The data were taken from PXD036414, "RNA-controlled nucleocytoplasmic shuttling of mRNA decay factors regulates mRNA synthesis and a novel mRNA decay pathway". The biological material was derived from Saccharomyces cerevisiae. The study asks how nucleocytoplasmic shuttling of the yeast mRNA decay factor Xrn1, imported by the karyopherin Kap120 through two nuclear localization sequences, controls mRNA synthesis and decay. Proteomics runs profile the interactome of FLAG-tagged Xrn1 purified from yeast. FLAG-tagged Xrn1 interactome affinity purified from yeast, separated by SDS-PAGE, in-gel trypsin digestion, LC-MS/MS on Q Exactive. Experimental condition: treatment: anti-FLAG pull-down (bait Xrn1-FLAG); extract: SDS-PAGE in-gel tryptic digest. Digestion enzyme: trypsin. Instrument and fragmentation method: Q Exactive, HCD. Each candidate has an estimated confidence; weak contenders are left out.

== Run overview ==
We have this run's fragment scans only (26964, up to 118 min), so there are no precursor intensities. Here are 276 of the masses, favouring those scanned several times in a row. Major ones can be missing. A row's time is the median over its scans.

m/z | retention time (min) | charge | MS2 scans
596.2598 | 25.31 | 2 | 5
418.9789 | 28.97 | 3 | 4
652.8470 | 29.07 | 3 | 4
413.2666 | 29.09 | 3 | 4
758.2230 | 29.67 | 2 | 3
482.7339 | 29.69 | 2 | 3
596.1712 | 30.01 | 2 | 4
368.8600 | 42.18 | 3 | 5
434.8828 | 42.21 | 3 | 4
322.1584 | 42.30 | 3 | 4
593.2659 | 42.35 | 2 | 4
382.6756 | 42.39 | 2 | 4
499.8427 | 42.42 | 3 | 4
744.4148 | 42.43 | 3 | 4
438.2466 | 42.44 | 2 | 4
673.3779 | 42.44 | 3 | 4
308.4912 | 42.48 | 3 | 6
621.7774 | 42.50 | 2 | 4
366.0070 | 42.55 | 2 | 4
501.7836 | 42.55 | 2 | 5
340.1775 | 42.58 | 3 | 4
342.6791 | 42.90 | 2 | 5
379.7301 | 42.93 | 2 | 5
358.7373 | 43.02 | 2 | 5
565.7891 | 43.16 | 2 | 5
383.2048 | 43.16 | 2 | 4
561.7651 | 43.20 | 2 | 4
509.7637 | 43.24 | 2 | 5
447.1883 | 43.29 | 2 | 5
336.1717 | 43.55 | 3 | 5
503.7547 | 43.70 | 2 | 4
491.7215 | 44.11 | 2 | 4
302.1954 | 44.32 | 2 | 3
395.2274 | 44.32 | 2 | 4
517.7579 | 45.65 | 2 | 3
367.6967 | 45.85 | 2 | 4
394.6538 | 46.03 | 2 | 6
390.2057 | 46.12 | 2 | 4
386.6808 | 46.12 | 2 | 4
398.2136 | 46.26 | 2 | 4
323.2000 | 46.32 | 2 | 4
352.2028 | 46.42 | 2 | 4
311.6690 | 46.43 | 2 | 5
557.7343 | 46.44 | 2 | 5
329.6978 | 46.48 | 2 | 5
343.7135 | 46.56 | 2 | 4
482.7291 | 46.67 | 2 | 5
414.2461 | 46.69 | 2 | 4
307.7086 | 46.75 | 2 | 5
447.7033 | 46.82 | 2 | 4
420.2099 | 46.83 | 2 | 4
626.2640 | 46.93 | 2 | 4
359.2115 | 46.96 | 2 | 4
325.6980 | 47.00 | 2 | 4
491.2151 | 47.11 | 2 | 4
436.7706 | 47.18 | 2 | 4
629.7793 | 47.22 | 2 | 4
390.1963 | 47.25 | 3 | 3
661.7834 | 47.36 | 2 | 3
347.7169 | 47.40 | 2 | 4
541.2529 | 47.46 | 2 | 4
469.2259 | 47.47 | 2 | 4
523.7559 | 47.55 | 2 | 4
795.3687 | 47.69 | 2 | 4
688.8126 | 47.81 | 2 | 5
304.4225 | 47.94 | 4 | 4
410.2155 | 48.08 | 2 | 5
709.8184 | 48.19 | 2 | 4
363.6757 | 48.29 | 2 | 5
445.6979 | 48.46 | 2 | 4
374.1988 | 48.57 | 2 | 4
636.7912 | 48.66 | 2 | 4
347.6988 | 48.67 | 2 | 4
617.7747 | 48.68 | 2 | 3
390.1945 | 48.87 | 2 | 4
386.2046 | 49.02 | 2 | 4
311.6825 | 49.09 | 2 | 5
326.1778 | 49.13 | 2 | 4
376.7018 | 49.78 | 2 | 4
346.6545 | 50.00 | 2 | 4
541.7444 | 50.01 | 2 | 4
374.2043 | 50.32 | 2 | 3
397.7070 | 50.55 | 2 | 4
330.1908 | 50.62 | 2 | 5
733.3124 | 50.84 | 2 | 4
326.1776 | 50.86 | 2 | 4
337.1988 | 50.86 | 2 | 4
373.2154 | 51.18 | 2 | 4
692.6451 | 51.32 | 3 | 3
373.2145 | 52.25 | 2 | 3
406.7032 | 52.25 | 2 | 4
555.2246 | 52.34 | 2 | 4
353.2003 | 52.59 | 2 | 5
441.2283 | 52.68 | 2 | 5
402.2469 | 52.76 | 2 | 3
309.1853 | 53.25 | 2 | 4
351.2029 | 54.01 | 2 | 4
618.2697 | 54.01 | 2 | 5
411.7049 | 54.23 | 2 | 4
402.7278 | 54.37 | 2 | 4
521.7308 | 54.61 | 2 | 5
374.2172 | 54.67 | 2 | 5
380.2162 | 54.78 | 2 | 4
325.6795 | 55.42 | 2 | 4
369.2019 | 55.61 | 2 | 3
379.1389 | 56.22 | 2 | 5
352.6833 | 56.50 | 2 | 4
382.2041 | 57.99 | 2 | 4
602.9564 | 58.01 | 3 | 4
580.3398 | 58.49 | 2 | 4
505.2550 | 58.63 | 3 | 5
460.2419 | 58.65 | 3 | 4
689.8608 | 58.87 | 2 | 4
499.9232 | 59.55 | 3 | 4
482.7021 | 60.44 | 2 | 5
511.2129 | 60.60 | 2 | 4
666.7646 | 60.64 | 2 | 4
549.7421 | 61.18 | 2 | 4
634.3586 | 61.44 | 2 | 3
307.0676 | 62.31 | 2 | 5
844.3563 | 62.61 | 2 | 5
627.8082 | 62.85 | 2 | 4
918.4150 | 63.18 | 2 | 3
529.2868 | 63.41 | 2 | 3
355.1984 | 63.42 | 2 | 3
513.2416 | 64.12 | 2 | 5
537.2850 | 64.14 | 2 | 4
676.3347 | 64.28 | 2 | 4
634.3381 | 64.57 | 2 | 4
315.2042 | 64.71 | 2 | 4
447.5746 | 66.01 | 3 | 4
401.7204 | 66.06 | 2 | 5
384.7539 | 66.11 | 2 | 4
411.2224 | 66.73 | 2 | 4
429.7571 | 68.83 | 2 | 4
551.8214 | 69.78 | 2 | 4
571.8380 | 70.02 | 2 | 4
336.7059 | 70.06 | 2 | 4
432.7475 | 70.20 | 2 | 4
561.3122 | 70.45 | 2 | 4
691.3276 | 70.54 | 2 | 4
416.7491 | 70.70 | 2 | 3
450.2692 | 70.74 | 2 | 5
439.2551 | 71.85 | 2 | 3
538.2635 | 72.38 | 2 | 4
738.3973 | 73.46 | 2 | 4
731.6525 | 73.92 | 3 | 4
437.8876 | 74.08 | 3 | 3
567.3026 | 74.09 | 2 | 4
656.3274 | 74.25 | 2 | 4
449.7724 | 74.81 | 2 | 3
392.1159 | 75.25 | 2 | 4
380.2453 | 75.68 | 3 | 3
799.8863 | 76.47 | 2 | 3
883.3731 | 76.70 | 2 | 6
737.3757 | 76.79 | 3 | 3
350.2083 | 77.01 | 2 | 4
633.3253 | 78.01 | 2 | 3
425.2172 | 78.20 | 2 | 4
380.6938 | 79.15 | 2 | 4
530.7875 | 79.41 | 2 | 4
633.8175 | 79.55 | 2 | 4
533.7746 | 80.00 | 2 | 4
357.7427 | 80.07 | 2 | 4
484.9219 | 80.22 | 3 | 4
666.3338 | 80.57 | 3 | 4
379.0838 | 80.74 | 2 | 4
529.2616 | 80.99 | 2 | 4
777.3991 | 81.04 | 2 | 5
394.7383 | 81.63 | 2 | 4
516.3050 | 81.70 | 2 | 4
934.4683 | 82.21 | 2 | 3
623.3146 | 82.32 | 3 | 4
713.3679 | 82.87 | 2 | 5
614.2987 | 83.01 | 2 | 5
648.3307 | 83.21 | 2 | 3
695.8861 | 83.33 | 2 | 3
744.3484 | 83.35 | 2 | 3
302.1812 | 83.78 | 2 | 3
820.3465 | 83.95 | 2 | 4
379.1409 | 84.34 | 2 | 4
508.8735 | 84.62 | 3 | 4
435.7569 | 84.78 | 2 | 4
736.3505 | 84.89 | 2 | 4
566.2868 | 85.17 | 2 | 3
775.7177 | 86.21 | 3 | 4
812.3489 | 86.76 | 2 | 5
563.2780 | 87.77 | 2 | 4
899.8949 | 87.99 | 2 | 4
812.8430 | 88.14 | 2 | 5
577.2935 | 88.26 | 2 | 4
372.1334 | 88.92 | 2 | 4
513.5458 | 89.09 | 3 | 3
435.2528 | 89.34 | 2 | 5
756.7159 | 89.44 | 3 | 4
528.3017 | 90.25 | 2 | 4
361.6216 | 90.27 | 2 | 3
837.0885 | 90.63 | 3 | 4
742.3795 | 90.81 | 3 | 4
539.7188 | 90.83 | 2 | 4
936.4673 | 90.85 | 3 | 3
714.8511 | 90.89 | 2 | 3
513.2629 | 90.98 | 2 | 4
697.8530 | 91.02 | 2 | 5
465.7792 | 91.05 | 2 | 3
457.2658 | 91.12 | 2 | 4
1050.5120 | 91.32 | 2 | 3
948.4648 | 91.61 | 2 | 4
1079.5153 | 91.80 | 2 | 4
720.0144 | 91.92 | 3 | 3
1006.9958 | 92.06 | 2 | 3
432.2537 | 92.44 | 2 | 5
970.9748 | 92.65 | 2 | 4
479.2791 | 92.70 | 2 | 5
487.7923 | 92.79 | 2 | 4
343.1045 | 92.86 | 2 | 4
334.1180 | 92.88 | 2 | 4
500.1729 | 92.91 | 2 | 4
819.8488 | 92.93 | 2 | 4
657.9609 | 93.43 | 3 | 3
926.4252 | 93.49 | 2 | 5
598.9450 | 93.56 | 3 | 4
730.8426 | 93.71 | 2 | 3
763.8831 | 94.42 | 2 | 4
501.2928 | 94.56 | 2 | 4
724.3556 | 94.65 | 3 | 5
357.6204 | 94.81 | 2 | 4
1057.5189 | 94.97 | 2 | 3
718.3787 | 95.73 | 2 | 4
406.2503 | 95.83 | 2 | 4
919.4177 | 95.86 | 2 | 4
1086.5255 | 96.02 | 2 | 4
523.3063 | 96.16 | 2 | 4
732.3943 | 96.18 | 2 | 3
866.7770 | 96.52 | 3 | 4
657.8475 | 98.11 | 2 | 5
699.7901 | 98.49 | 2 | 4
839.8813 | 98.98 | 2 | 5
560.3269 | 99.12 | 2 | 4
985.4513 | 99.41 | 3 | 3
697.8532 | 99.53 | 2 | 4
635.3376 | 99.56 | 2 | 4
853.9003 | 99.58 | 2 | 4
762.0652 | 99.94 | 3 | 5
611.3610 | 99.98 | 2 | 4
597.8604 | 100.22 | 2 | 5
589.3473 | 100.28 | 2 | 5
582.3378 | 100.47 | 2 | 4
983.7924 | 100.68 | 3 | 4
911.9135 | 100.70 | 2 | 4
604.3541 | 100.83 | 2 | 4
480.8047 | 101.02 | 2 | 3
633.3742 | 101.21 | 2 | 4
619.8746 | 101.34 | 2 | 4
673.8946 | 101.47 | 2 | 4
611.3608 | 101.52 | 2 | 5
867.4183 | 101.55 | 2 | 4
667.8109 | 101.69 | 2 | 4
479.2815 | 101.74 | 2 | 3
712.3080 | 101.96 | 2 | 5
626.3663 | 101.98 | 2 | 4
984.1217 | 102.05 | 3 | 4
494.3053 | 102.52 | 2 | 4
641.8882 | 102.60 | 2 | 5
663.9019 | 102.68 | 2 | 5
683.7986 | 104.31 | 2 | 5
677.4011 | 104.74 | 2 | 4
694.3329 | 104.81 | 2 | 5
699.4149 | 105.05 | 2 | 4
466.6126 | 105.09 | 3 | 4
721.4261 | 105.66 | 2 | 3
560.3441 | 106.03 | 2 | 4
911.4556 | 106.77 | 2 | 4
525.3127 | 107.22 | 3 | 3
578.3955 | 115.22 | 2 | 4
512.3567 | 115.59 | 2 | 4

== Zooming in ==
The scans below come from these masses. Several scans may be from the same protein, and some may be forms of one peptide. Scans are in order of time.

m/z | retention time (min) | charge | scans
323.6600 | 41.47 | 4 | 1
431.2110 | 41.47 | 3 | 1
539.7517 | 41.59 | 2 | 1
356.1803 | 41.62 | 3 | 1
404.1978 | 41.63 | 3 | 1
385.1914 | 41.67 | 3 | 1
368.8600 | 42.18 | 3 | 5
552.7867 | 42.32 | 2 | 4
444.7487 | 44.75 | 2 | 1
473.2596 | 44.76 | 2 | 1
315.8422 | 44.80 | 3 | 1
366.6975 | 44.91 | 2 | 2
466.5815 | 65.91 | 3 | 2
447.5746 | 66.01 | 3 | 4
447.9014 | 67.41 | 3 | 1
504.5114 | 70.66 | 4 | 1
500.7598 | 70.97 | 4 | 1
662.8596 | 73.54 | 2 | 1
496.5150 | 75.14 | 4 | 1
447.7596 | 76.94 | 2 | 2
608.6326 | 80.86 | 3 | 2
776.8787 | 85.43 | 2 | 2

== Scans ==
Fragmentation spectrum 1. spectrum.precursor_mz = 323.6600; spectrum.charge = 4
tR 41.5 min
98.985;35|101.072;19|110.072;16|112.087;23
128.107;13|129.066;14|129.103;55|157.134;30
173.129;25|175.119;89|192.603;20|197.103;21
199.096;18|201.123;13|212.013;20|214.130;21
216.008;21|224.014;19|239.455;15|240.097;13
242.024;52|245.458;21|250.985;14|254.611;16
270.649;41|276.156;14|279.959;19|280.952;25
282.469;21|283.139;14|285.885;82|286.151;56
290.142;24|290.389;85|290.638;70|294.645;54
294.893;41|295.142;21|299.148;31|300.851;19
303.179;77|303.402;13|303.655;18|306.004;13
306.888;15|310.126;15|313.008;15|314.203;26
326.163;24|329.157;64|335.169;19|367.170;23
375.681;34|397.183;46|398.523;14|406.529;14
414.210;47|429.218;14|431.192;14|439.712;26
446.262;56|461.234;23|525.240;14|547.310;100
Fragment assignments: 175.119 -> y1 +R, 303.179 -> y2 +Q, 214.130 -> b2 +GR, 329.157 -> b3 +D, 367.170 -> b6^2+ +M[Oxidation]KE, 286.151 -> y2-NH3, 414.210 -> y3-NH3, 197.103 -> b2-NH3, 101.072 -> immonium Q, 112.087 -> immonium R-NH3
Hits:
1. GRDM[Oxidation]KEQQQR	secure
Source protein: RNA polymerase-associated protein RTF1 (RTF1, P53064)

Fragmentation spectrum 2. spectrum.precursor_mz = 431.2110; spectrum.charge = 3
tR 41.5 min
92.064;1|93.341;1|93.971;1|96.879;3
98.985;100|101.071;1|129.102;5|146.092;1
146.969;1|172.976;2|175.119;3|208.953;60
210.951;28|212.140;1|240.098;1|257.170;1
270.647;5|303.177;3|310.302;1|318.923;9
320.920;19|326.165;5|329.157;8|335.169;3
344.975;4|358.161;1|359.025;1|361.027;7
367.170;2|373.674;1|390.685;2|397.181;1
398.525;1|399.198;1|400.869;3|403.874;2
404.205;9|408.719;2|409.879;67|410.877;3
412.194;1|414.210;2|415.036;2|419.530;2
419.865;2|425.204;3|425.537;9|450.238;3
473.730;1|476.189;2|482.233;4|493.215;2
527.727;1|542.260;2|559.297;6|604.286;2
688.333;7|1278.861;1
The same neutral mass as scan 1, in a different charge state and at about the same time. Shared peaks include scan 1's b3, b6^2+, y1 and y2.
Fragment assignments: 175.119 -> y1 +R, 303.177 -> y2 +Q, 559.297 -> y4 +QQ, 688.333 -> y5 +E, 408.719 -> y6^2+ +K, 482.233 -> y7^2+ +M[Oxidation], 329.157 -> b3 +GRD, 476.189 -> b4 +M[Oxidation], 604.286 -> b5 +K, 367.170 -> b6^2+ +E, 414.210 -> y3-NH3, 542.260 -> y4-NH3, 450.238 -> y7-CH4SO^2+, 473.730 -> y7-NH3^2+, 412.194 -> b4-CH4SO, 358.161 -> b6-H2O^2+, 409.879 -> precursor-CH4SO^3+, 425.204 -> precursor-H2O^3+, 425.537 -> precursor-NH3^3+, 101.071 -> immonium Q
Hits:
1. GRDM[Oxidation]KEQQQR	probable
Source protein: RNA polymerase-associated protein RTF1 (RTF1, P53064)

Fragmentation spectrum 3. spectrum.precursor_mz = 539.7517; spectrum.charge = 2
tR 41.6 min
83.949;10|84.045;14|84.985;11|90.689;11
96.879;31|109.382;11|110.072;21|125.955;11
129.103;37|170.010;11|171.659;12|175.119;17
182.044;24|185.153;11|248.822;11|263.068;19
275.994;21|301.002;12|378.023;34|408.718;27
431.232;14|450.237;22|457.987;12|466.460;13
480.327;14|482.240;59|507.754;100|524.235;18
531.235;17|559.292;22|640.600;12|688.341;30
Relative to scan 2, the neutral mass is about 213.12 Da lighter. Shared peaks include scan 2's y1, y4, y5, y6^2+ and y7^2+. Shifted by that mass: that scan's b4 to 263.068 (b2 here).
Fragment assignments: 175.119 -> y1 +R, 431.232 -> y3 +QQ, 559.292 -> y4 +Q, 688.341 -> y5 +E, 408.718 -> y6^2+ +K, 482.240 -> y7^2+ +M[Oxidation], 263.068 -> b2 +DM[Oxidation], 450.237 -> y7-CH4SO^2+, 531.235 -> precursor-NH3^2+, 84.045 -> immonium E-H2O
Hits:
1. DM[Oxidation]KEQQQR	secure
Source protein: RNA polymerase-associated protein RTF1 (RTF1, P53064)

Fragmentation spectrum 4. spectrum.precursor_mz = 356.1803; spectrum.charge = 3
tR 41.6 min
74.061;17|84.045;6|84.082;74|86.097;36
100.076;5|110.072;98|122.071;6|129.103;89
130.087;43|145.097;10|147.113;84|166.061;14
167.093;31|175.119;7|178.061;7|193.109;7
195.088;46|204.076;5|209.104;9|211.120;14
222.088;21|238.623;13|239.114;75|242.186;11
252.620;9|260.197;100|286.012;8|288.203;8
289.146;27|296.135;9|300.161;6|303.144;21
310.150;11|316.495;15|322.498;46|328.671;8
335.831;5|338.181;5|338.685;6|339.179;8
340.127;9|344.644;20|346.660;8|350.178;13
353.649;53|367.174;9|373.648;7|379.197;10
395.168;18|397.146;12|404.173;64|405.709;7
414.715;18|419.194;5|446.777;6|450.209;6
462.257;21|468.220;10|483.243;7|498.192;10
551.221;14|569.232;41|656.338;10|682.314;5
Fragment assignments: 147.113 -> y1 +K, 74.061 -> y1^2+, 260.197 -> y2 +I, 462.257 -> y4 +SD, 300.161 -> y5^2+ +H, 656.338 -> y6 +G, 328.671 -> y6^2+, 379.197 -> y7^2+ +T, 414.715 -> y8^2+ +A, 483.243 -> y9^2+ +H, 322.498 -> y9^3+, 239.114 -> b2 +TH, 310.150 -> b3 +A, 468.220 -> b5 +TG, 303.144 -> b6^2+ +H, 346.660 -> b7^2+ +S, 404.173 -> b8^2+ +D, 129.103 -> y1-H2O, 130.087 -> y1-NH3, 242.186 -> y2-H2O, 405.709 -> y8-H2O^2+, 450.209 -> b5-H2O, 395.168 -> b8-H2O^2+, 211.120 -> a2, 350.178 -> precursor-H2O^3+, 167.093 -> int. GH-CO, 195.088 -> int. GH, 209.104 -> int. HA, 296.135 -> int. TGH, 340.127 -> int. HSD, 367.174 -> int. HATG, 397.146 -> int. GHSD, 84.082 -> immonium K-NH3, 86.097 -> immonium L/I, 110.072 -> immonium H
Hits:
1. THATGHSDIK	secure
Source protein: RNA polymerase-associated protein RTF1 (RTF1, P53064)

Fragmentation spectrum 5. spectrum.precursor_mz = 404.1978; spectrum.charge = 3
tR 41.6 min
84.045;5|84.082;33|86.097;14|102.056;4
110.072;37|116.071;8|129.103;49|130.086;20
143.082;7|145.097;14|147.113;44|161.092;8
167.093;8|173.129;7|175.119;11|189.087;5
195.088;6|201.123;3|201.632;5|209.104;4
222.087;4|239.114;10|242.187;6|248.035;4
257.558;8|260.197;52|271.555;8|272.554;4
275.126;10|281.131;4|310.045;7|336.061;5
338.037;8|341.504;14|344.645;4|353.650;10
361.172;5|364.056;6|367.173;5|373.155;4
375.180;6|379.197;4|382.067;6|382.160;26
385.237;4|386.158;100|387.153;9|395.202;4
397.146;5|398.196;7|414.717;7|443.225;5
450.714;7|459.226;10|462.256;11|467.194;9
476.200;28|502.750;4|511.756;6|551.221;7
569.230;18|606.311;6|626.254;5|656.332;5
Against scan 4, the neutral mass is about 144.05 Da heavier. Shared peaks include scan 4's y1, y2, y4, y6, y7^2+ and y8^2+. Moved by the same mass, divided by the ion's charge: that scan's b8^2+ to 476.200 (b9^2+ here).
Fragment assignments: 147.113 -> y1 +K, 260.197 -> y2 +I, 462.256 -> y4 +SD, 656.332 -> y6 +GH, 379.197 -> y7^2+ +T, 414.717 -> y8^2+ +A, 511.756 -> y9^2+ +H[Carbamidomethyl], 341.504 -> y9^3+, 189.087 -> b2 +ST, 476.200 -> b9^2+, 129.103 -> y1-H2O, 130.086 -> y1-NH3, 242.187 -> y2-H2O, 502.750 -> y9-H2O^2+, 467.194 -> b9-H2O^2+, 161.092 -> a2, 398.196 -> precursor-H2O^3+, 367.173 -> int. TH[Carbamidomethyl]A, 397.146 -> int. GHSD, 84.082 -> immonium K-NH3, 86.097 -> immonium L/I, 110.072 -> immonium H
Hits:
1. STH[Carbamidomethyl]ATGHSDIK	favoured
2. STHATGH[Carbamidomethyl]SDIK	outside chance
The peaks do not settle the modification site.
Source protein: RNA polymerase-associated protein RTF1 (RTF1, P53064), if the peptide is right

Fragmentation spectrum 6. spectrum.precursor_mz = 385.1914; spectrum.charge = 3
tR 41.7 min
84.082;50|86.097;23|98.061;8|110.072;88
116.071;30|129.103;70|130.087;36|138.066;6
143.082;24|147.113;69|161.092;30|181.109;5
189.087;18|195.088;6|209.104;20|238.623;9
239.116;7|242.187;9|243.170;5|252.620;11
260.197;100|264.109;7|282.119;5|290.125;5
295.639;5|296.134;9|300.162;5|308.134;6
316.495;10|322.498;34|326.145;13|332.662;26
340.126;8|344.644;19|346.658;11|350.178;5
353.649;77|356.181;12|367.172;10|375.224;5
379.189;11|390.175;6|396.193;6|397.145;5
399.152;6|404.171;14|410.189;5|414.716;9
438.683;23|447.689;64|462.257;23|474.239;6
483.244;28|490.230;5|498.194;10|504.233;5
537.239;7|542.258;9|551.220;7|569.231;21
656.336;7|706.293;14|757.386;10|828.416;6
Against scan 4, the neutral mass is about 87.03 Da heavier. Recurring here: that scan's y1, y2, y4, y5^2+, y6, y8^2+, y9^2+ and y9^3+. Shifted by that mass, divided by the ion's charge: scan 4's b2 to 326.145 (b3 here), b6^2+ to 346.658 (b7^2+ here), b7^2+ to 390.175 (b8^2+ here), b8^2+ to 447.689 (b9^2+ here).
Fragment assignments: 147.113 -> y1 +K, 260.197 -> y2 +I, 375.224 -> y3 +D, 462.257 -> y4 +S, 300.162 -> y5^2+ +H, 656.336 -> y6 +G, 757.386 -> y7 +T, 828.416 -> y8 +A, 414.716 -> y8^2+, 483.244 -> y9^2+ +H, 322.498 -> y9^3+, 356.181 -> y10^3+ +T, 189.087 -> b2 +ST, 326.145 -> b3 +H, 346.658 -> b7^2+, 390.175 -> b8^2+ +S, 447.689 -> b9^2+ +D, 504.233 -> b10^2+ +I, 129.103 -> y1-H2O, 130.087 -> y1-NH3, 242.187 -> y2-H2O, 243.170 -> y2-NH3, 474.239 -> y9-H2O^2+, 308.134 -> b3-H2O, 537.239 -> b6-H2O, 438.683 -> b9-H2O^2+, 161.092 -> a2, 181.109 -> int. HA-CO, 195.088 -> int. GH, 209.104 -> int. HA, 239.116 -> int. TH, 264.109 -> int. GHS-H2O, 282.119 -> int. GHS, 296.134 -> int. TGH, 340.126 -> int. HSD, 367.172 -> int. HATG, 397.145 -> int. GHSD, 84.082 -> immonium K-NH3, 86.097 -> immonium L/I, 110.072 -> immonium H
Hits:
1. STHATGHSDIK	secure
Source protein: RNA polymerase-associated protein RTF1 (RTF1, P53064)

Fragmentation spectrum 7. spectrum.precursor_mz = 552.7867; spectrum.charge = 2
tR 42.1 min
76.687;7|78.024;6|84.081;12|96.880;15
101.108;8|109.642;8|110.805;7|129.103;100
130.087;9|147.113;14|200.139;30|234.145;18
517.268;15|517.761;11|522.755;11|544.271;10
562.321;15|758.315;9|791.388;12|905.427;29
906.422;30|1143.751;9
Fragment assignments: 147.113 -> y1 +K, 234.145 -> y2 +S, 562.321 -> y5 +QSL, 791.388 -> y7 +ND, 905.427 -> y8 +N, 517.268 -> y9^2+ +K, 200.139 -> b2 +AK, 129.103 -> y1-H2O, 130.087 -> y1-NH3, 544.271 -> precursor-NH3^2+, 84.081 -> immonium K-NH3, 101.108 -> immonium K
Hits:
1. AKNNDQSLSK	secure
Source protein: RNA polymerase-associated protein RTF1 (RTF1, P53064)

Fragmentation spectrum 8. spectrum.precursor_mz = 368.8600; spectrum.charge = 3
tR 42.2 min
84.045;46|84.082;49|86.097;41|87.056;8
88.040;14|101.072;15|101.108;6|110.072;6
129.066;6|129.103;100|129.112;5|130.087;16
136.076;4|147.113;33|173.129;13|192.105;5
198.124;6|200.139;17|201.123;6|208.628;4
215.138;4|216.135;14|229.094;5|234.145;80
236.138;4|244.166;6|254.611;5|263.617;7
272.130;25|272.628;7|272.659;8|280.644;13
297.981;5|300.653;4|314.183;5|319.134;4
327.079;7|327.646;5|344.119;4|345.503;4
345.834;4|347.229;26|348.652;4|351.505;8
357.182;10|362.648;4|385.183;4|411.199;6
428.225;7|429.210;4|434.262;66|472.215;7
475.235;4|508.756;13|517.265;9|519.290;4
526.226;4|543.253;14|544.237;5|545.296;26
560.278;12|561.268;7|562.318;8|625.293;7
Same neutral mass as scan 7, at another charge and at about the same time. The peaks in common include scan 7's b2, y1, y2, y5 and y9^2+.
Fragment assignments: 147.113 -> y1 +K, 234.145 -> y2 +S, 347.229 -> y3 +L, 434.262 -> y4 +S, 562.318 -> y5 +Q, 517.265 -> y9^2+, 200.139 -> b2 +AK, 314.183 -> b3 +N, 428.225 -> b4 +N, 543.253 -> b5 +D, 272.130 -> b5^2+, 129.103 -> y1-H2O, 130.087 -> y1-NH3, 216.135 -> y2-H2O, 208.628 -> y4-H2O^2+, 545.296 -> y5-NH3, 272.659 -> y5-H2O^2+, 508.756 -> y9-NH3^2+, 411.199 -> b4-NH3, 526.226 -> b5-NH3, 263.617 -> b5-NH3^2+, 327.646 -> b6-NH3^2+, 173.129 -> int. SL-CO, 201.123 -> int. SL, 229.094 -> int. NN, 344.119 -> int. NND, 472.215 -> int. KNND, 84.045 -> immonium Q-NH3, 84.082 -> immonium K-NH3, 86.097 -> immonium L/I, 87.056 -> immonium N, 88.040 -> immonium D, 101.072 -> immonium Q, 101.108 -> immonium K
Hits:
1. AKNNDQSLSK	secure
Source protein: RNA polymerase-associated protein RTF1 (RTF1, P53064)

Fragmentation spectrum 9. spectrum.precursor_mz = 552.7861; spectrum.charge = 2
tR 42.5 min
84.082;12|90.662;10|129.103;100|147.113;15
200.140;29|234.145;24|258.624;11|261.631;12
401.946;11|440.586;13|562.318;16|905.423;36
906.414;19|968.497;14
Same neutral mass as scan 8, in a different charge state and at about the same time. Shared peaks include scan 8's b2, y1, y2 and y5.
Fragment assignments: 147.113 -> y1 +K, 234.145 -> y2 +S, 562.318 -> y5 +QSL, 905.423 -> y8 +NND, 200.140 -> b2 +AK, 129.103 -> y1-H2O, 84.082 -> immonium K-NH3
Hits:
1. AKNNDQSLSK	probable
Source protein: RNA polymerase-associated protein RTF1 (RTF1, P53064)

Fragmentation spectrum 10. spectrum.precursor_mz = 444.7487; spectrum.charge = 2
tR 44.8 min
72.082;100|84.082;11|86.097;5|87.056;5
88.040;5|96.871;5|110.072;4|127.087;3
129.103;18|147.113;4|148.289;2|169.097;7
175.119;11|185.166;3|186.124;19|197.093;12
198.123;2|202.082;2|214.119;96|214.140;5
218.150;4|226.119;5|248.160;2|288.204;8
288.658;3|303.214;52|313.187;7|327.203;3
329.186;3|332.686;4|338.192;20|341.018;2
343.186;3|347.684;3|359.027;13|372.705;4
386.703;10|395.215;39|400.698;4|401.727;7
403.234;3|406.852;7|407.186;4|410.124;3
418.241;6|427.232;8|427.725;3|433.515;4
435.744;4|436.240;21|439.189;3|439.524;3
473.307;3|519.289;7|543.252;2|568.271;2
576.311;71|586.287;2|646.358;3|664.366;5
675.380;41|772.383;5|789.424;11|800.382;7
Fragment assignments: 175.119 -> y1 +R, 303.214 -> y2 +K, 418.241 -> y3 +D, 519.289 -> y4 +T, 576.311 -> y5 +G, 288.658 -> y5^2+, 675.380 -> y6 +V, 338.192 -> y6^2+, 789.424 -> y7 +N, 395.215 -> y7^2+, 214.119 -> b2 +VN, 313.187 -> b3 +V, 586.287 -> b6 +GTD, 329.186 -> y6-H2O^2+, 386.703 -> y7-NH3^2+, 197.093 -> b2-NH3, 568.271 -> b6-H2O, 186.124 -> a2, 435.744 -> precursor-H2O^2+, 436.240 -> precursor-NH3^2+, 72.082 -> immonium V, 84.082 -> immonium K-NH3, 87.056 -> immonium N, 88.040 -> immonium D
Hits:
1. VNVGTDKR	secure
Source protein: RNA polymerase-associated protein RTF1 (RTF1, P53064)

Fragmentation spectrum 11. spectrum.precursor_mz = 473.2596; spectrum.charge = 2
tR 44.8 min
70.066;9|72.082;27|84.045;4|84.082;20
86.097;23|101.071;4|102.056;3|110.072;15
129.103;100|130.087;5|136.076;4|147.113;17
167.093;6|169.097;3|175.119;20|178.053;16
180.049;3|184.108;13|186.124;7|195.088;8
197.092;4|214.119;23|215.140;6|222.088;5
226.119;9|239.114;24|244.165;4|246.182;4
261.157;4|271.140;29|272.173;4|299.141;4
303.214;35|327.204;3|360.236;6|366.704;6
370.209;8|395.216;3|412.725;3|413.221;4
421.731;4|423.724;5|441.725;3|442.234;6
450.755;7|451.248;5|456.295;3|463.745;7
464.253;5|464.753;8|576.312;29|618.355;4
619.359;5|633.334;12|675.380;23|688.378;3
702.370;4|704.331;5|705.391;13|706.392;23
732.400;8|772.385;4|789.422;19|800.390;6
Fragment assignments: 175.119 -> y1 +R, 303.214 -> y2 +K, 576.312 -> y5 +GTD, 675.380 -> y6 +V, 789.422 -> y7 +N, 395.216 -> y7^2+, 271.140 -> b2 +[Carbamidomethyl]-VN, 370.209 -> b3 +V, 129.103 -> a1, 464.253 -> precursor-H2O^2+, 186.124 -> int. NV-CO, 214.119 -> int. NV, 72.082 -> immonium V, 84.082 -> immonium K-NH3
Hits:
1. [Carbamidomethyl]-VNVGTDKR	outside chance
2. VNVGTD[Carbamidomethyl]KR	outside chance
3. VNVGTDK[Carbamidomethyl]R	outside chance
The peaks do not settle the modification site.
Source protein: RNA polymerase-associated protein RTF1 (RTF1, P53064), if the peptide is right

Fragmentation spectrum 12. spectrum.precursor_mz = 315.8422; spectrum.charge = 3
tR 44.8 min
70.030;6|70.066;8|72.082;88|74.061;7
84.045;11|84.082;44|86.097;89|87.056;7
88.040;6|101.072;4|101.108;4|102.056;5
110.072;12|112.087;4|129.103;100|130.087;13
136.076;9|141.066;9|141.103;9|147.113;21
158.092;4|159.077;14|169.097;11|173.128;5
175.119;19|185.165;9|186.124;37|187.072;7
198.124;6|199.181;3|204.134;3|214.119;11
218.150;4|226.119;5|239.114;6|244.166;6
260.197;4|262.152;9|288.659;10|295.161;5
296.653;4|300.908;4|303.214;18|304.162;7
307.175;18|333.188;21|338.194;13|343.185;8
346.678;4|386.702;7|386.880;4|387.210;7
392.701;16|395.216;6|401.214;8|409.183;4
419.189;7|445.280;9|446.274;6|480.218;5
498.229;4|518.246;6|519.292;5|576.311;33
Against scan 10, the neutral mass is about 57.02 Da heavier. Recurring here: that scan's y1, y2, y4, y5, y5^2+, y6^2+ and y7^2+.
Fragment assignments: 175.119 -> y1 +R, 303.214 -> y2 +K, 519.292 -> y4 +TD, 576.311 -> y5 +G, 288.659 -> y5^2+, 338.194 -> y6^2+ +V, 395.216 -> y7^2+ +N, 158.092 -> y1-NH3, 401.214 -> y3-NH3, 386.702 -> y7-NH3^2+, 129.103 -> a1, 72.082 -> immonium V, 74.061 -> immonium T, 84.082 -> immonium K-NH3, 87.056 -> immonium N, 88.040 -> immonium D, 101.108 -> immonium K, 112.087 -> immonium R-NH3
Hits:
1. [Carbamidomethyl]-VNVGTDKR	probable
Source protein: RNA polymerase-associated protein RTF1 (RTF1, P53064)

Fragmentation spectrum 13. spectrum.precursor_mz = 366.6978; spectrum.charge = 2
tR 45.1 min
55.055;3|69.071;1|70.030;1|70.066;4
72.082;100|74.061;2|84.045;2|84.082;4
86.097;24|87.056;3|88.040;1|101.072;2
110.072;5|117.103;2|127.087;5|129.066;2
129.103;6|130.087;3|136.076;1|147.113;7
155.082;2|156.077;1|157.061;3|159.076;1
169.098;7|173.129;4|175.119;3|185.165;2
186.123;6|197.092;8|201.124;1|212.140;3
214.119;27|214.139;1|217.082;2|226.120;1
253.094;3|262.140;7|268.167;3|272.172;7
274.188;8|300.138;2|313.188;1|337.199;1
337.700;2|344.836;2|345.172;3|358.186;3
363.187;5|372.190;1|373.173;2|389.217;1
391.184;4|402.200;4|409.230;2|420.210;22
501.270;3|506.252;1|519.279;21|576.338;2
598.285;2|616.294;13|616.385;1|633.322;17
Against scan 10, this peptide measures about 156.10 Da lighter. Shared peaks include scan 10's b2 and b3. Moved by the same mass: scan 10's y2 to 147.113 (y1 here), y3 to 262.140 (y2 here), y4 to 363.187 (y3 here), y5 to 420.210 (y4 here), y6 to 519.279 (y5 here).
Fragment assignments: 147.113 -> y1 +K, 262.140 -> y2 +D, 363.187 -> y3 +T, 420.210 -> y4 +G, 519.279 -> y5 +V, 633.322 -> y6 +N, 214.119 -> b2 +VN, 313.188 -> b3 +V, 129.103 -> y1-H2O, 130.087 -> y1-NH3, 402.200 -> y4-H2O, 501.270 -> y5-H2O, 616.294 -> y6-NH3, 197.092 -> b2-NH3, 186.123 -> a2, 358.186 -> precursor-NH3^2+, 159.076 -> int. GT, 217.082 -> int. TD, 372.190 -> int. NVGT, 373.173 -> int. VGTD, 72.082 -> immonium V, 74.061 -> immonium T, 84.082 -> immonium K-NH3, 87.056 -> immonium N, 88.040 -> immonium D
Hits:
1. VNVGTDK	secure
Source protein: RNA polymerase-associated protein RTF1 (RTF1, P53064)

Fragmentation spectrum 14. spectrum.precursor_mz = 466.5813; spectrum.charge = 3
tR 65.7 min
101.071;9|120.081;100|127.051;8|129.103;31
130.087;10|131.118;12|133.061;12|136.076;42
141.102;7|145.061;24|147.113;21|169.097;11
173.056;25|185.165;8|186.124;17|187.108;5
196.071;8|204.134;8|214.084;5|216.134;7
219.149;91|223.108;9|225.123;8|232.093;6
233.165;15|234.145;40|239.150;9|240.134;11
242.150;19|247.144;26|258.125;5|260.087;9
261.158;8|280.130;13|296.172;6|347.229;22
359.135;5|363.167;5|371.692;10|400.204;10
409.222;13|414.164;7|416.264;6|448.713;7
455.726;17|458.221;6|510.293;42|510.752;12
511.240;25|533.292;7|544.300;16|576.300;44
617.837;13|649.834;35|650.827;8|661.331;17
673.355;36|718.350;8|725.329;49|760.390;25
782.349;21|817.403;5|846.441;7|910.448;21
Fragment assignments: 147.113 -> y1 +K, 204.134 -> y2 +G, 725.329 -> y6, 363.167 -> y6^2+, 910.448 -> y7 +K[Carbamidomethyl], 455.726 -> y7^2+, 576.300 -> y9^2+ +LQ, 649.834 -> y10^2+ +F, 247.144 -> b2 +VF, 129.103 -> y1-H2O, 130.087 -> y1-NH3, 186.124 -> y2-H2O, 187.108 -> y2-NH3, 661.331 -> y6-CH4SO, 511.240 -> y8-NH3^2+, 544.300 -> y9-CH4SO^2+, 617.837 -> y10-CH4SO^2+, 219.149 -> a2, 233.165 -> int. FL-CO, 242.150 -> int. LQ, 261.158 -> int. FL, 101.071 -> immonium Q, 120.081 -> immonium F, 136.076 -> immonium Y
Hits:
1. VFLQK[Carbamidomethyl]PYNM[Oxidation]GK	probable
Source protein: RNA polymerase-associated protein RTF1 (RTF1, P53064)

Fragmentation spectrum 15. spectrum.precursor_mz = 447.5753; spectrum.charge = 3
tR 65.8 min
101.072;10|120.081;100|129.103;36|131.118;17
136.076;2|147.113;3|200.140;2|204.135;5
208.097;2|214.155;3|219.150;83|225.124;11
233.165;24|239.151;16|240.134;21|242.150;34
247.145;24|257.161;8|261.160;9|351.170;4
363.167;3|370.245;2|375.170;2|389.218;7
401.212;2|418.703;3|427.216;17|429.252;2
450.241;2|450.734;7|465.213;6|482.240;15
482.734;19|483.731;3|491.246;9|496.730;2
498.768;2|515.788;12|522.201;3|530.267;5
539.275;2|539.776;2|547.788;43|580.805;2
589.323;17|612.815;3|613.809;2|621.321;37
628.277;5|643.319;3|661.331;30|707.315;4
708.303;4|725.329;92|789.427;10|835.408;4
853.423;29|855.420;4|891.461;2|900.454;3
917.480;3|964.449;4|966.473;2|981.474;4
Relative to scan 14, the neutral mass is about 57.02 Da lighter. Recurring here: that scan's b2, y1, y2, y6 and y6^2+. Shifted by that mass, divided by the ion's charge: that scan's y7 to 853.423, y7^2+ to 427.216, y9^2+ to 547.788, y10^2+ to 621.321.
Fragment assignments: 147.113 -> y1 +K, 204.135 -> y2 +G, 351.170 -> y3 +M[Oxidation], 465.213 -> y4 +N, 628.277 -> y5 +Y, 725.329 -> y6 +P, 363.167 -> y6^2+, 853.423 -> y7 +K, 427.216 -> y7^2+, 491.246 -> y8^2+ +Q, 547.788 -> y9^2+ +L, 621.321 -> y10^2+ +F, 247.145 -> b2 +VF, 129.103 -> y1-H2O, 401.212 -> y4-CH4SO, 661.331 -> y6-CH4SO, 708.303 -> y6-NH3, 789.427 -> y7-CH4SO, 418.703 -> y7-NH3^2+, 917.480 -> y8-CH4SO, 964.449 -> y8-NH3, 482.734 -> y8-NH3^2+, 515.788 -> y9-CH4SO^2+, 539.275 -> y9-NH3^2+, 589.323 -> y10-CH4SO^2+, 219.150 -> a2, 214.155 -> int. LQ-CO, 233.165 -> int. FL-CO, 242.150 -> int. LQ, 257.161 -> int. QK, 261.160 -> int. FL, 370.245 -> int. LQK, 375.170 -> int. PYN, 389.218 -> int. FLQ, 522.201 -> int. PYNM[Oxidation], 101.072 -> immonium Q, 120.081 -> immonium F, 136.076 -> immonium Y, 539.776 -> y9-NH3^2+ M+1
Hits:
1. VFLQKPYNM[Oxidation]GK	secure
Source protein: RNA polymerase-associated protein RTF1 (RTF1, P53064)

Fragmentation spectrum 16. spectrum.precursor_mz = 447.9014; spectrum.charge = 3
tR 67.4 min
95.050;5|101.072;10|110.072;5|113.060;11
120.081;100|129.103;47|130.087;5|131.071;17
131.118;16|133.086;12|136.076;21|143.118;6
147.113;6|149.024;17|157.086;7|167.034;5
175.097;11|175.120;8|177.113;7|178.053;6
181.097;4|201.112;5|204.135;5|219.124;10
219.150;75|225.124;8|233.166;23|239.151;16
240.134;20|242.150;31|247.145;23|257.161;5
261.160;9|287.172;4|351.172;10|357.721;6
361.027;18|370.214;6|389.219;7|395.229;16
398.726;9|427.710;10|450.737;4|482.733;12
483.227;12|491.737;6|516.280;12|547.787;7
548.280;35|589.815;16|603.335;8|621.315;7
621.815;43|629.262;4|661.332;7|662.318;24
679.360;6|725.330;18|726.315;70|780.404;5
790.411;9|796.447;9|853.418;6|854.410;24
Compared with scan 15, this peptide measures about 0.98 Da heavier. Shared peaks include that scan's b2, y1, y2 and y3. Moved by the same mass, divided by the ion's charge: scan 15's y5 to 629.262, y6 to 726.315, y7 to 854.410, y7^2+ to 427.710, y8^2+ to 491.737.
Fragment assignments: 147.113 -> y1 +K, 204.135 -> y2 +G, 351.172 -> y3 +M[Oxidation], 629.262 -> y5 +YN[Deamidated], 726.315 -> y6 +P, 854.410 -> y7 +K, 427.710 -> y7^2+, 491.737 -> y8^2+ +Q, 548.280 -> y9^2+ +L, 621.815 -> y10^2+ +F, 247.145 -> b2 +VF, 129.103 -> y1-H2O, 130.087 -> y1-NH3, 287.172 -> y3-CH4SO, 662.318 -> y6-CH4SO, 790.411 -> y7-CH4SO, 483.227 -> y8-NH3^2+, 516.280 -> y9-CH4SO^2+, 589.815 -> y10-CH4SO^2+, 219.150 -> a2, 233.166 -> int. FL-CO, 242.150 -> int. LQ, 257.161 -> int. QK, 261.160 -> int. FL, 389.219 -> int. FLQ, 101.072 -> immonium Q, 120.081 -> immonium F, 136.076 -> immonium Y
Hits:
1. VFLQKPYN[Deamidated]M[Oxidation]GK	secure
Source protein: RNA polymerase-associated protein RTF1 (RTF1, P53064)

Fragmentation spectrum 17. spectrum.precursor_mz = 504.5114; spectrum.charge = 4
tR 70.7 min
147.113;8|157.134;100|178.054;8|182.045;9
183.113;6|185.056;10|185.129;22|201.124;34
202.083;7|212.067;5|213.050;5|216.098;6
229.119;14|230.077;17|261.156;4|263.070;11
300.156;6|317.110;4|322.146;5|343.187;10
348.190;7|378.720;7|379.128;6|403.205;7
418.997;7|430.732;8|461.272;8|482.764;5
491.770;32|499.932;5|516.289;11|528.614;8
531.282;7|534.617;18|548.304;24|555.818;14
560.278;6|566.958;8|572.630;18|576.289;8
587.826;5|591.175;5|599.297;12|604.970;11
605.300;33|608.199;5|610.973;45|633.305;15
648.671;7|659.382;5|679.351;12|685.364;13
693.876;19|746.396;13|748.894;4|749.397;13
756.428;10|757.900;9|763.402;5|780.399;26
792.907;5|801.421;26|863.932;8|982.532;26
Fragment assignments: 147.113 -> y1 +K, 261.156 -> y2 +N, 348.190 -> y3 +S, 461.272 -> y4 +L, 548.304 -> y5 +S, 685.364 -> y6 +H, 343.187 -> y6^2+, 982.532 -> y9 +PSL, 491.770 -> y9^2+, 555.818 -> y10^2+ +K, 693.876 -> y12^2+ +M[Dioxidation]I, 757.900 -> y13^2+ +Q, 801.421 -> y14^2+ +S, 534.617 -> y14^3+, 572.630 -> y15^3+ +N, 610.973 -> y16^3+ +D, 648.671 -> y17^3+ +L, 185.129 -> b2 +AL, 300.156 -> b3 +D, 531.282 -> y5-NH3, 482.764 -> y9-H2O^2+, 748.894 -> y13-H2O^2+, 749.397 -> y13-NH3^2+, 792.907 -> y14-NH3^2+, 157.134 -> a2, 183.113 -> int. SL-H2O, 201.124 -> int. SL, 202.083 -> int. NS, 216.098 -> int. SQ, 229.119 -> int. LD, 230.077 -> int. DN, 317.110 -> int. DNS, 379.128 -> int. SQM[Dioxidation]
Hits:
1. ALDNSQM[Dioxidation]IKPSLHSLSNK	probable
Source protein: RNA polymerase-associated protein RTF1 (RTF1, P53064)

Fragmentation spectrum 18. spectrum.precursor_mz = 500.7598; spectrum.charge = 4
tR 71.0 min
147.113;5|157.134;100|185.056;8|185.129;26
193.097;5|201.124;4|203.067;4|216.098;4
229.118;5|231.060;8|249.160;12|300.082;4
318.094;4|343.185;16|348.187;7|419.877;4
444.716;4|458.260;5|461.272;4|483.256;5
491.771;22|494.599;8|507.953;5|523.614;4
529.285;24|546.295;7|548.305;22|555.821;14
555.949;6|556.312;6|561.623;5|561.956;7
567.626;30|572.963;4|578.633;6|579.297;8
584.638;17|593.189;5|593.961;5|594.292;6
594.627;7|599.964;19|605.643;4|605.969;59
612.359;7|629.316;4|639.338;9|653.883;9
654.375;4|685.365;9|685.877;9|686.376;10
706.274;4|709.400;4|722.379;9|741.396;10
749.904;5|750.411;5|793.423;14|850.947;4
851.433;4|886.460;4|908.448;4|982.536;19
Against scan 17, this peptide measures about 15.01 Da lighter. The peaks in common include scan 17's y3, y4, y5, y6, y6^2+, y9, y9^2+ and y10^2+. Moved by the same mass, divided by the ion's charge: scan 17's y15^3+ to 567.626, y16^3+ to 605.969.
Fragment assignments: 147.113 -> y1 +K, 348.187 -> y3 +SN, 461.272 -> y4 +L, 548.305 -> y5 +S, 685.365 -> y6 +H, 343.185 -> y6^2+, 982.536 -> y9 +PSL, 491.771 -> y9^2+, 555.821 -> y10^2+ +K, 612.359 -> y11^2+ +I, 685.877 -> y12^2+ +M[Oxidation], 749.904 -> y13^2+ +Q, 793.423 -> y14^2+ +S, 529.285 -> y14^3+, 567.626 -> y15^3+ +N[Deamidated], 908.448 -> y16^2+ +D, 605.969 -> y16^3+, 185.129 -> b2 +AL, 483.256 -> y9-NH3^2+, 741.396 -> y13-NH3^2+, 157.134 -> a2, 185.056 -> int. N[Deamidated]S-H2O, 201.124 -> int. SL, 203.067 -> int. N[Deamidated]S, 216.098 -> int. SQ, 229.118 -> int. LD, 231.060 -> int. DN[Deamidated], 300.082 -> int. DN[Deamidated]S-H2O, 318.094 -> int. DN[Deamidated]S, 686.376 -> y12^2+ M+1, 750.411 -> y13^2+ M+1
Hits:
1. ALDN[Deamidated]SQM[Oxidation]IKPSLHSLSNK	probable
Source protein: RNA polymerase-associated protein RTF1 (RTF1, P53064)

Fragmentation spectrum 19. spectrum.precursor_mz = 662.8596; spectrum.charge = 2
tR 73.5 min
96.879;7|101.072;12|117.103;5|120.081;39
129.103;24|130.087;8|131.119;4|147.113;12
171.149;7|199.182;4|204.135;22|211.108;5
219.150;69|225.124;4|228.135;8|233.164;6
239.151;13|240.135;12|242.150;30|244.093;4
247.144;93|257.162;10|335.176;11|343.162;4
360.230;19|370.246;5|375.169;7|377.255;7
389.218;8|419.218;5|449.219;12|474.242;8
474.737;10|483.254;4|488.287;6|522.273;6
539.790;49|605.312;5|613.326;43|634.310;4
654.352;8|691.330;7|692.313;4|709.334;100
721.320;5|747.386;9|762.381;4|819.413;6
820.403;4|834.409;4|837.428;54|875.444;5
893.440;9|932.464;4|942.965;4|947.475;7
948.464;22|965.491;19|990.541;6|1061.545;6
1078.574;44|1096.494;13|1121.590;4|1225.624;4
Against scan 15, the neutral mass is about 16.00 Da lighter. Shared peaks include that scan's b2, y1 and y2. Shifted by that mass, divided by the ion's charge: that scan's y3 to 335.176, y4 to 449.219, y6 to 709.334, y7 to 837.428, y7^2+ to 419.218.
Fragment assignments: 147.113 -> y1 +K, 204.135 -> y2 +G, 335.176 -> y3 +M, 449.219 -> y4 +N, 709.334 -> y6 +PY, 837.428 -> y7 +K, 419.218 -> y7^2+, 965.491 -> y8 +Q, 483.254 -> y8^2+, 1078.574 -> y9 +L, 539.790 -> y9^2+, 613.326 -> y10^2+ +F, 247.144 -> b2 +VF, 360.230 -> b3 +L, 488.287 -> b4 +Q, 990.541 -> b8, 1121.590 -> b9 +M, 129.103 -> y1-H2O, 130.087 -> y1-NH3, 692.313 -> y6-NH3, 820.403 -> y7-NH3, 948.464 -> y8-NH3, 474.737 -> y8-NH3^2+, 1061.545 -> y9-NH3, 219.150 -> a2, 654.352 -> precursor-NH3^2+, 242.150 -> int. LQ, 257.162 -> int. QK, 370.246 -> int. LQK, 375.169 -> int. PYN, 389.218 -> int. FLQ, 101.072 -> immonium Q, 120.081 -> immonium F
Hits:
1. VFLQKPYNMGK	secure
Source protein: RNA polymerase-associated protein RTF1 (RTF1, P53064)

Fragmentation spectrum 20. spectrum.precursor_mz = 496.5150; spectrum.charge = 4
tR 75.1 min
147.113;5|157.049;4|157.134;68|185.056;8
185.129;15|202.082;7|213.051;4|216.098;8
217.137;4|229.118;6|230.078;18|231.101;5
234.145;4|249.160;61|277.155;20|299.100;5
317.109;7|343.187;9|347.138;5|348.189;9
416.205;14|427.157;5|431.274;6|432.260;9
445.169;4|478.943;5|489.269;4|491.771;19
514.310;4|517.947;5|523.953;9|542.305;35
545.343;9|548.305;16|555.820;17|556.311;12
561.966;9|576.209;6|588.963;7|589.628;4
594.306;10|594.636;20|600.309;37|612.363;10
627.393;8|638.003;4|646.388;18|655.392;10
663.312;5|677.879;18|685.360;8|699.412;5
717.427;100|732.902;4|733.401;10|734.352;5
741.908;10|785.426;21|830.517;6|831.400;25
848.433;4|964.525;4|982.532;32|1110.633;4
Compared with scan 17, this peptide measures about 31.99 Da lighter. The peaks in common include scan 17's y1, y3, y5, y6, y6^2+, y9, y9^2+ and y10^2+. Shifted by that mass, divided by the ion's charge: that scan's y12^2+ to 677.879, y13^2+ to 741.908, y14^2+ to 785.426, y14^3+ to 523.953, y15^3+ to 561.966.
Fragment assignments: 147.113 -> y1 +K, 348.189 -> y3 +SN, 548.305 -> y5 +SL, 685.360 -> y6 +H, 343.187 -> y6^2+, 982.532 -> y9 +PSL, 491.771 -> y9^2+, 1110.633 -> y10 +K, 555.820 -> y10^2+, 612.363 -> y11^2+ +I, 677.879 -> y12^2+ +M, 741.908 -> y13^2+ +Q, 785.426 -> y14^2+ +S, 523.953 -> y14^3+, 561.966 -> y15^3+ +N, 600.309 -> y16^3+ +D, 638.003 -> y17^3+ +L, 185.129 -> b2 +AL, 964.525 -> y9-H2O, 732.902 -> y13-H2O^2+, 733.401 -> y13-NH3^2+, 157.134 -> a2, 299.100 -> int. DNS-H2O, 317.109 -> int. DNS, 347.138 -> int. SQM, 445.169 -> int. DNSQ
Hits:
1. ALDNSQMIKPSLHSLSNK	secure
Source protein: RNA polymerase-associated protein RTF1 (RTF1, P53064)

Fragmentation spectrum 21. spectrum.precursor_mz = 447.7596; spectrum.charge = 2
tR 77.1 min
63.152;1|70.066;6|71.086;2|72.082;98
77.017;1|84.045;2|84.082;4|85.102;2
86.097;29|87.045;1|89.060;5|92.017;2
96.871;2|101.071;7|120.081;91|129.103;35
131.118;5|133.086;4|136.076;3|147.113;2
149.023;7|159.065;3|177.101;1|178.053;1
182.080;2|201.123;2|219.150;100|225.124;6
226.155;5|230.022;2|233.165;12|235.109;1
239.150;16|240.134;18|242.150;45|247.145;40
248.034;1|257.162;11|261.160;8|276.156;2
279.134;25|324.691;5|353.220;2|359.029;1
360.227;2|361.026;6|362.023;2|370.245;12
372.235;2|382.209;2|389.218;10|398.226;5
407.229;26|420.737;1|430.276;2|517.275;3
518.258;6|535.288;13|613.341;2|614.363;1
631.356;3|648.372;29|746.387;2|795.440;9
Relative to scan 19, this peptide measures about 430.20 Da lighter. Shared peaks include scan 19's b2 and b3. Shifted by that mass, divided by the ion's charge: that scan's y6 to 279.134 (y2 here), y7 to 407.229 (y3 here), y8 to 535.288 (y4 here), y9 to 648.372 (y5 here), y9^2+ to 324.691 (y5^2+ here).
Fragment assignments: 182.080 -> y1 +Y, 279.134 -> y2 +P, 407.229 -> y3 +K, 535.288 -> y4 +Q, 648.372 -> y5 +L, 324.691 -> y5^2+, 795.440 -> y6 +F, 398.226 -> y6^2+, 247.145 -> b2 +VF, 360.227 -> b3 +L, 389.218 -> y3-H2O, 517.275 -> y4-H2O, 518.258 -> y4-NH3, 219.150 -> a2, 226.155 -> int. KP, 233.165 -> int. FL-CO, 242.150 -> int. LQ, 257.162 -> int. QK, 261.160 -> int. FL, 370.245 -> int. LQK, 70.066 -> immonium P, 72.082 -> immonium V, 84.045 -> immonium Q-NH3, 84.082 -> immonium K-NH3, 86.097 -> immonium L/I, 101.071 -> immonium Q, 120.081 -> immonium F, 136.076 -> immonium Y
Hits:
1. VFLQKPY	secure
Source protein: RNA polymerase-associated protein RTF1 (RTF1, P53064)

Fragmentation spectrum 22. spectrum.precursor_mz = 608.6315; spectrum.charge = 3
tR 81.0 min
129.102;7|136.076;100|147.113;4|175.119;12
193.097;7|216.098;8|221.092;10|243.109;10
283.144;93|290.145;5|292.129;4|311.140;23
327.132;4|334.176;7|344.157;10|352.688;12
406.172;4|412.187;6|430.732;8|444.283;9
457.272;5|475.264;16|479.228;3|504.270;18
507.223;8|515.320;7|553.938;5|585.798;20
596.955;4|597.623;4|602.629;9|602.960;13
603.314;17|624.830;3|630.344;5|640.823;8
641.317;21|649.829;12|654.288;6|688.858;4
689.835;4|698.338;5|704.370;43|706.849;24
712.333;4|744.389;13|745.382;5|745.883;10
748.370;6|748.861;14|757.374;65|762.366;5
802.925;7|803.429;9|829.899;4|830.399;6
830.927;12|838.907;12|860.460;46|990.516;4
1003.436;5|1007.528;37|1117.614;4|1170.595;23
Fragment assignments: 175.119 -> y1 +R, 290.145 -> y2 +D, 475.264 -> y4 +GK, 603.314 -> y5 +Q, 704.370 -> y6 +T, 352.688 -> y6^2+, 803.429 -> y7 +V, 860.460 -> y8 +G, 430.732 -> y8^2+, 1007.528 -> y9 +F, 504.270 -> y9^2+, 1170.595 -> y10 +Y, 585.798 -> y10^2+, 649.829 -> y11^2+ +Q, 706.849 -> y12^2+ +N, 757.374 -> y13^2+ +T, 838.907 -> y14^2+ +Y, 311.140 -> b2 +FY, 412.187 -> b3 +T, 654.288 -> b5 +NQ, 640.823 -> y11-H2O^2+, 641.317 -> y11-NH3^2+, 698.338 -> y12-NH3^2+, 748.370 -> y13-H2O^2+, 748.861 -> y13-NH3^2+, 829.899 -> y14-H2O^2+, 830.399 -> y14-NH3^2+, 1003.436 -> b8-H2O, 283.144 -> a2, 602.629 -> precursor-H2O^3+, 602.960 -> precursor-NH3^3+, 216.098 -> int. TN, 243.109 -> int. NQ, 292.129 -> int. QY, 344.157 -> int. TNQ, 406.172 -> int. NQY, 507.223 -> int. YTNQ, 136.076 -> immonium Y
Hits:
1. FYTNQYFGVTQGKDR	secure
Source protein: RNA polymerase-associated protein RTF1 (RTF1, P53064)

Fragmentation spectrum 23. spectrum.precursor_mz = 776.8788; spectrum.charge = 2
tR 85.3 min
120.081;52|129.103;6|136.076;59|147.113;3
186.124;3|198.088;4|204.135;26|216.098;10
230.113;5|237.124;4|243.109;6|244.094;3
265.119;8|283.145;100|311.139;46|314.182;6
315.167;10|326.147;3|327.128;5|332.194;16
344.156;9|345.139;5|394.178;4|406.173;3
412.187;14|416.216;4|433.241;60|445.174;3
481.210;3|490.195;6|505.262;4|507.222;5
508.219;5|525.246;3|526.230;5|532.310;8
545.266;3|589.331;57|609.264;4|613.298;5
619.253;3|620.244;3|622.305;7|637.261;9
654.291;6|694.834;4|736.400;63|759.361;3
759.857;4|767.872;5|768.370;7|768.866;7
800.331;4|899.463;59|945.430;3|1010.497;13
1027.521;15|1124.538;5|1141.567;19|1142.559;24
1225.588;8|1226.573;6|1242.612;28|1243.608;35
Relative to scan 22, the neutral mass is about 271.13 Da lighter. Recurring here: that scan's b2, b3 and b5. Moved by the same mass: scan 22's y4 to 204.135 (y2 here), y6 to 433.241 (y4 here), y7 to 532.310 (y5 here), y8 to 589.331 (y6 here), y9 to 736.400 (y7 here).
Fragment assignments: 147.113 -> y1 +K, 204.135 -> y2 +G, 332.194 -> y3 +Q, 433.241 -> y4 +T, 532.310 -> y5 +V, 589.331 -> y6 +G, 736.400 -> y7 +F, 899.463 -> y8 +Y, 1027.521 -> y9 +Q, 1141.567 -> y10 +N, 1242.612 -> y11 +T, 311.139 -> b2 +FY, 412.187 -> b3 +T, 526.230 -> b4 +N, 654.291 -> b5 +Q, 129.103 -> y1-H2O, 186.124 -> y2-H2O, 314.182 -> y3-H2O, 315.167 -> y3-NH3, 416.216 -> y4-NH3, 1010.497 -> y9-NH3, 505.262 -> y9-H2O^2+, 1124.538 -> y10-NH3, 1225.588 -> y11-NH3, 613.298 -> y11-NH3^2+, 694.834 -> y12-NH3^2+, 394.178 -> b3-H2O, 508.219 -> b4-H2O, 637.261 -> b5-NH3, 800.331 -> b6-NH3, 283.145 -> a2, 767.872 -> precursor-H2O^2+, 768.370 -> precursor-NH3^2+, 198.088 -> int. TN-H2O, 216.098 -> int. TN, 230.113 -> int. TQ, 237.124 -> int. YT-CO, 243.109 -> int. NQ, 265.119 -> int. YT, 326.147 -> int. TNQ-H2O, 344.156 -> int. TNQ, 406.173 -> int. NQY, 507.222 -> int. YTNQ, 120.081 -> immonium F, 136.076 -> immonium Y, 768.866 -> precursor-NH3^2+ M+1, 1243.608 -> y11 M+1
Hits:
1. FYTNQYFGVTQGK	secure
Source protein: RNA polymerase-associated protein RTF1 (RTF1, P53064)

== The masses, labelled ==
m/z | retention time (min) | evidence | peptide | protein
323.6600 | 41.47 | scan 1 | GRDM[Oxidation]KEQQQR | RTF1
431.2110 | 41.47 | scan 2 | GRDM[Oxidation]KEQQQR | RTF1
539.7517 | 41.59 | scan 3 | DM[Oxidation]KEQQQR | RTF1
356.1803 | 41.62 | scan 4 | THATGHSDIK | RTF1
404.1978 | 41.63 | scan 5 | STH[Carbamidomethyl]ATGHSDIK (uncertain) | RTF1, if the peptide is right
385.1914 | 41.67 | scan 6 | STHATGHSDIK | RTF1
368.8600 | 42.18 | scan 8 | AKNNDQSLSK | RTF1
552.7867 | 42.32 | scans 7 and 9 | AKNNDQSLSK | RTF1
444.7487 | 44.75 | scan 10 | VNVGTDKR | RTF1
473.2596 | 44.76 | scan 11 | [Carbamidomethyl]-VNVGTDKR (only a guess) | RTF1, if the peptide is right
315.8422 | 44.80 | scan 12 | [Carbamidomethyl]-VNVGTDKR | RTF1
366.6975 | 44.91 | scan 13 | VNVGTDK | RTF1
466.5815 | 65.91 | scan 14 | VFLQK[Carbamidomethyl]PYNM[Oxidation]GK | RTF1
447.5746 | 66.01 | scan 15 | VFLQKPYNM[Oxidation]GK | RTF1
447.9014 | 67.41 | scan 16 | VFLQKPYN[Deamidated]M[Oxidation]GK | RTF1
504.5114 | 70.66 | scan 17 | ALDNSQM[Dioxidation]IKPSLHSLSNK | RTF1
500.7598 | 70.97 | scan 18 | ALDN[Deamidated]SQM[Oxidation]IKPSLHSLSNK | RTF1
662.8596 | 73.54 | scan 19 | VFLQKPYNMGK | RTF1
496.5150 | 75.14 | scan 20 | ALDNSQMIKPSLHSLSNK | RTF1
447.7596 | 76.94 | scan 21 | VFLQKPY | RTF1
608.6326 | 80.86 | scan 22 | FYTNQYFGVTQGKDR | RTF1
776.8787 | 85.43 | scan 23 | FYTNQYFGVTQGK | RTF1

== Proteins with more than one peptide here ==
- Scans 1, 2, 3, 4, 6, 7, 8, 9, 10, 12, 13, 14, 15, 16, 17, 18, 19, 20, 21, 22 and 23: 12 peptides of RNA polymerase-associated protein RTF1 (RTF1, P53064). These scans cover residues 32-41, 127-136, 152-162, 274-281, 295-320 and 344-361 of its 558 residues. Scans 5 and 11 may belong here too.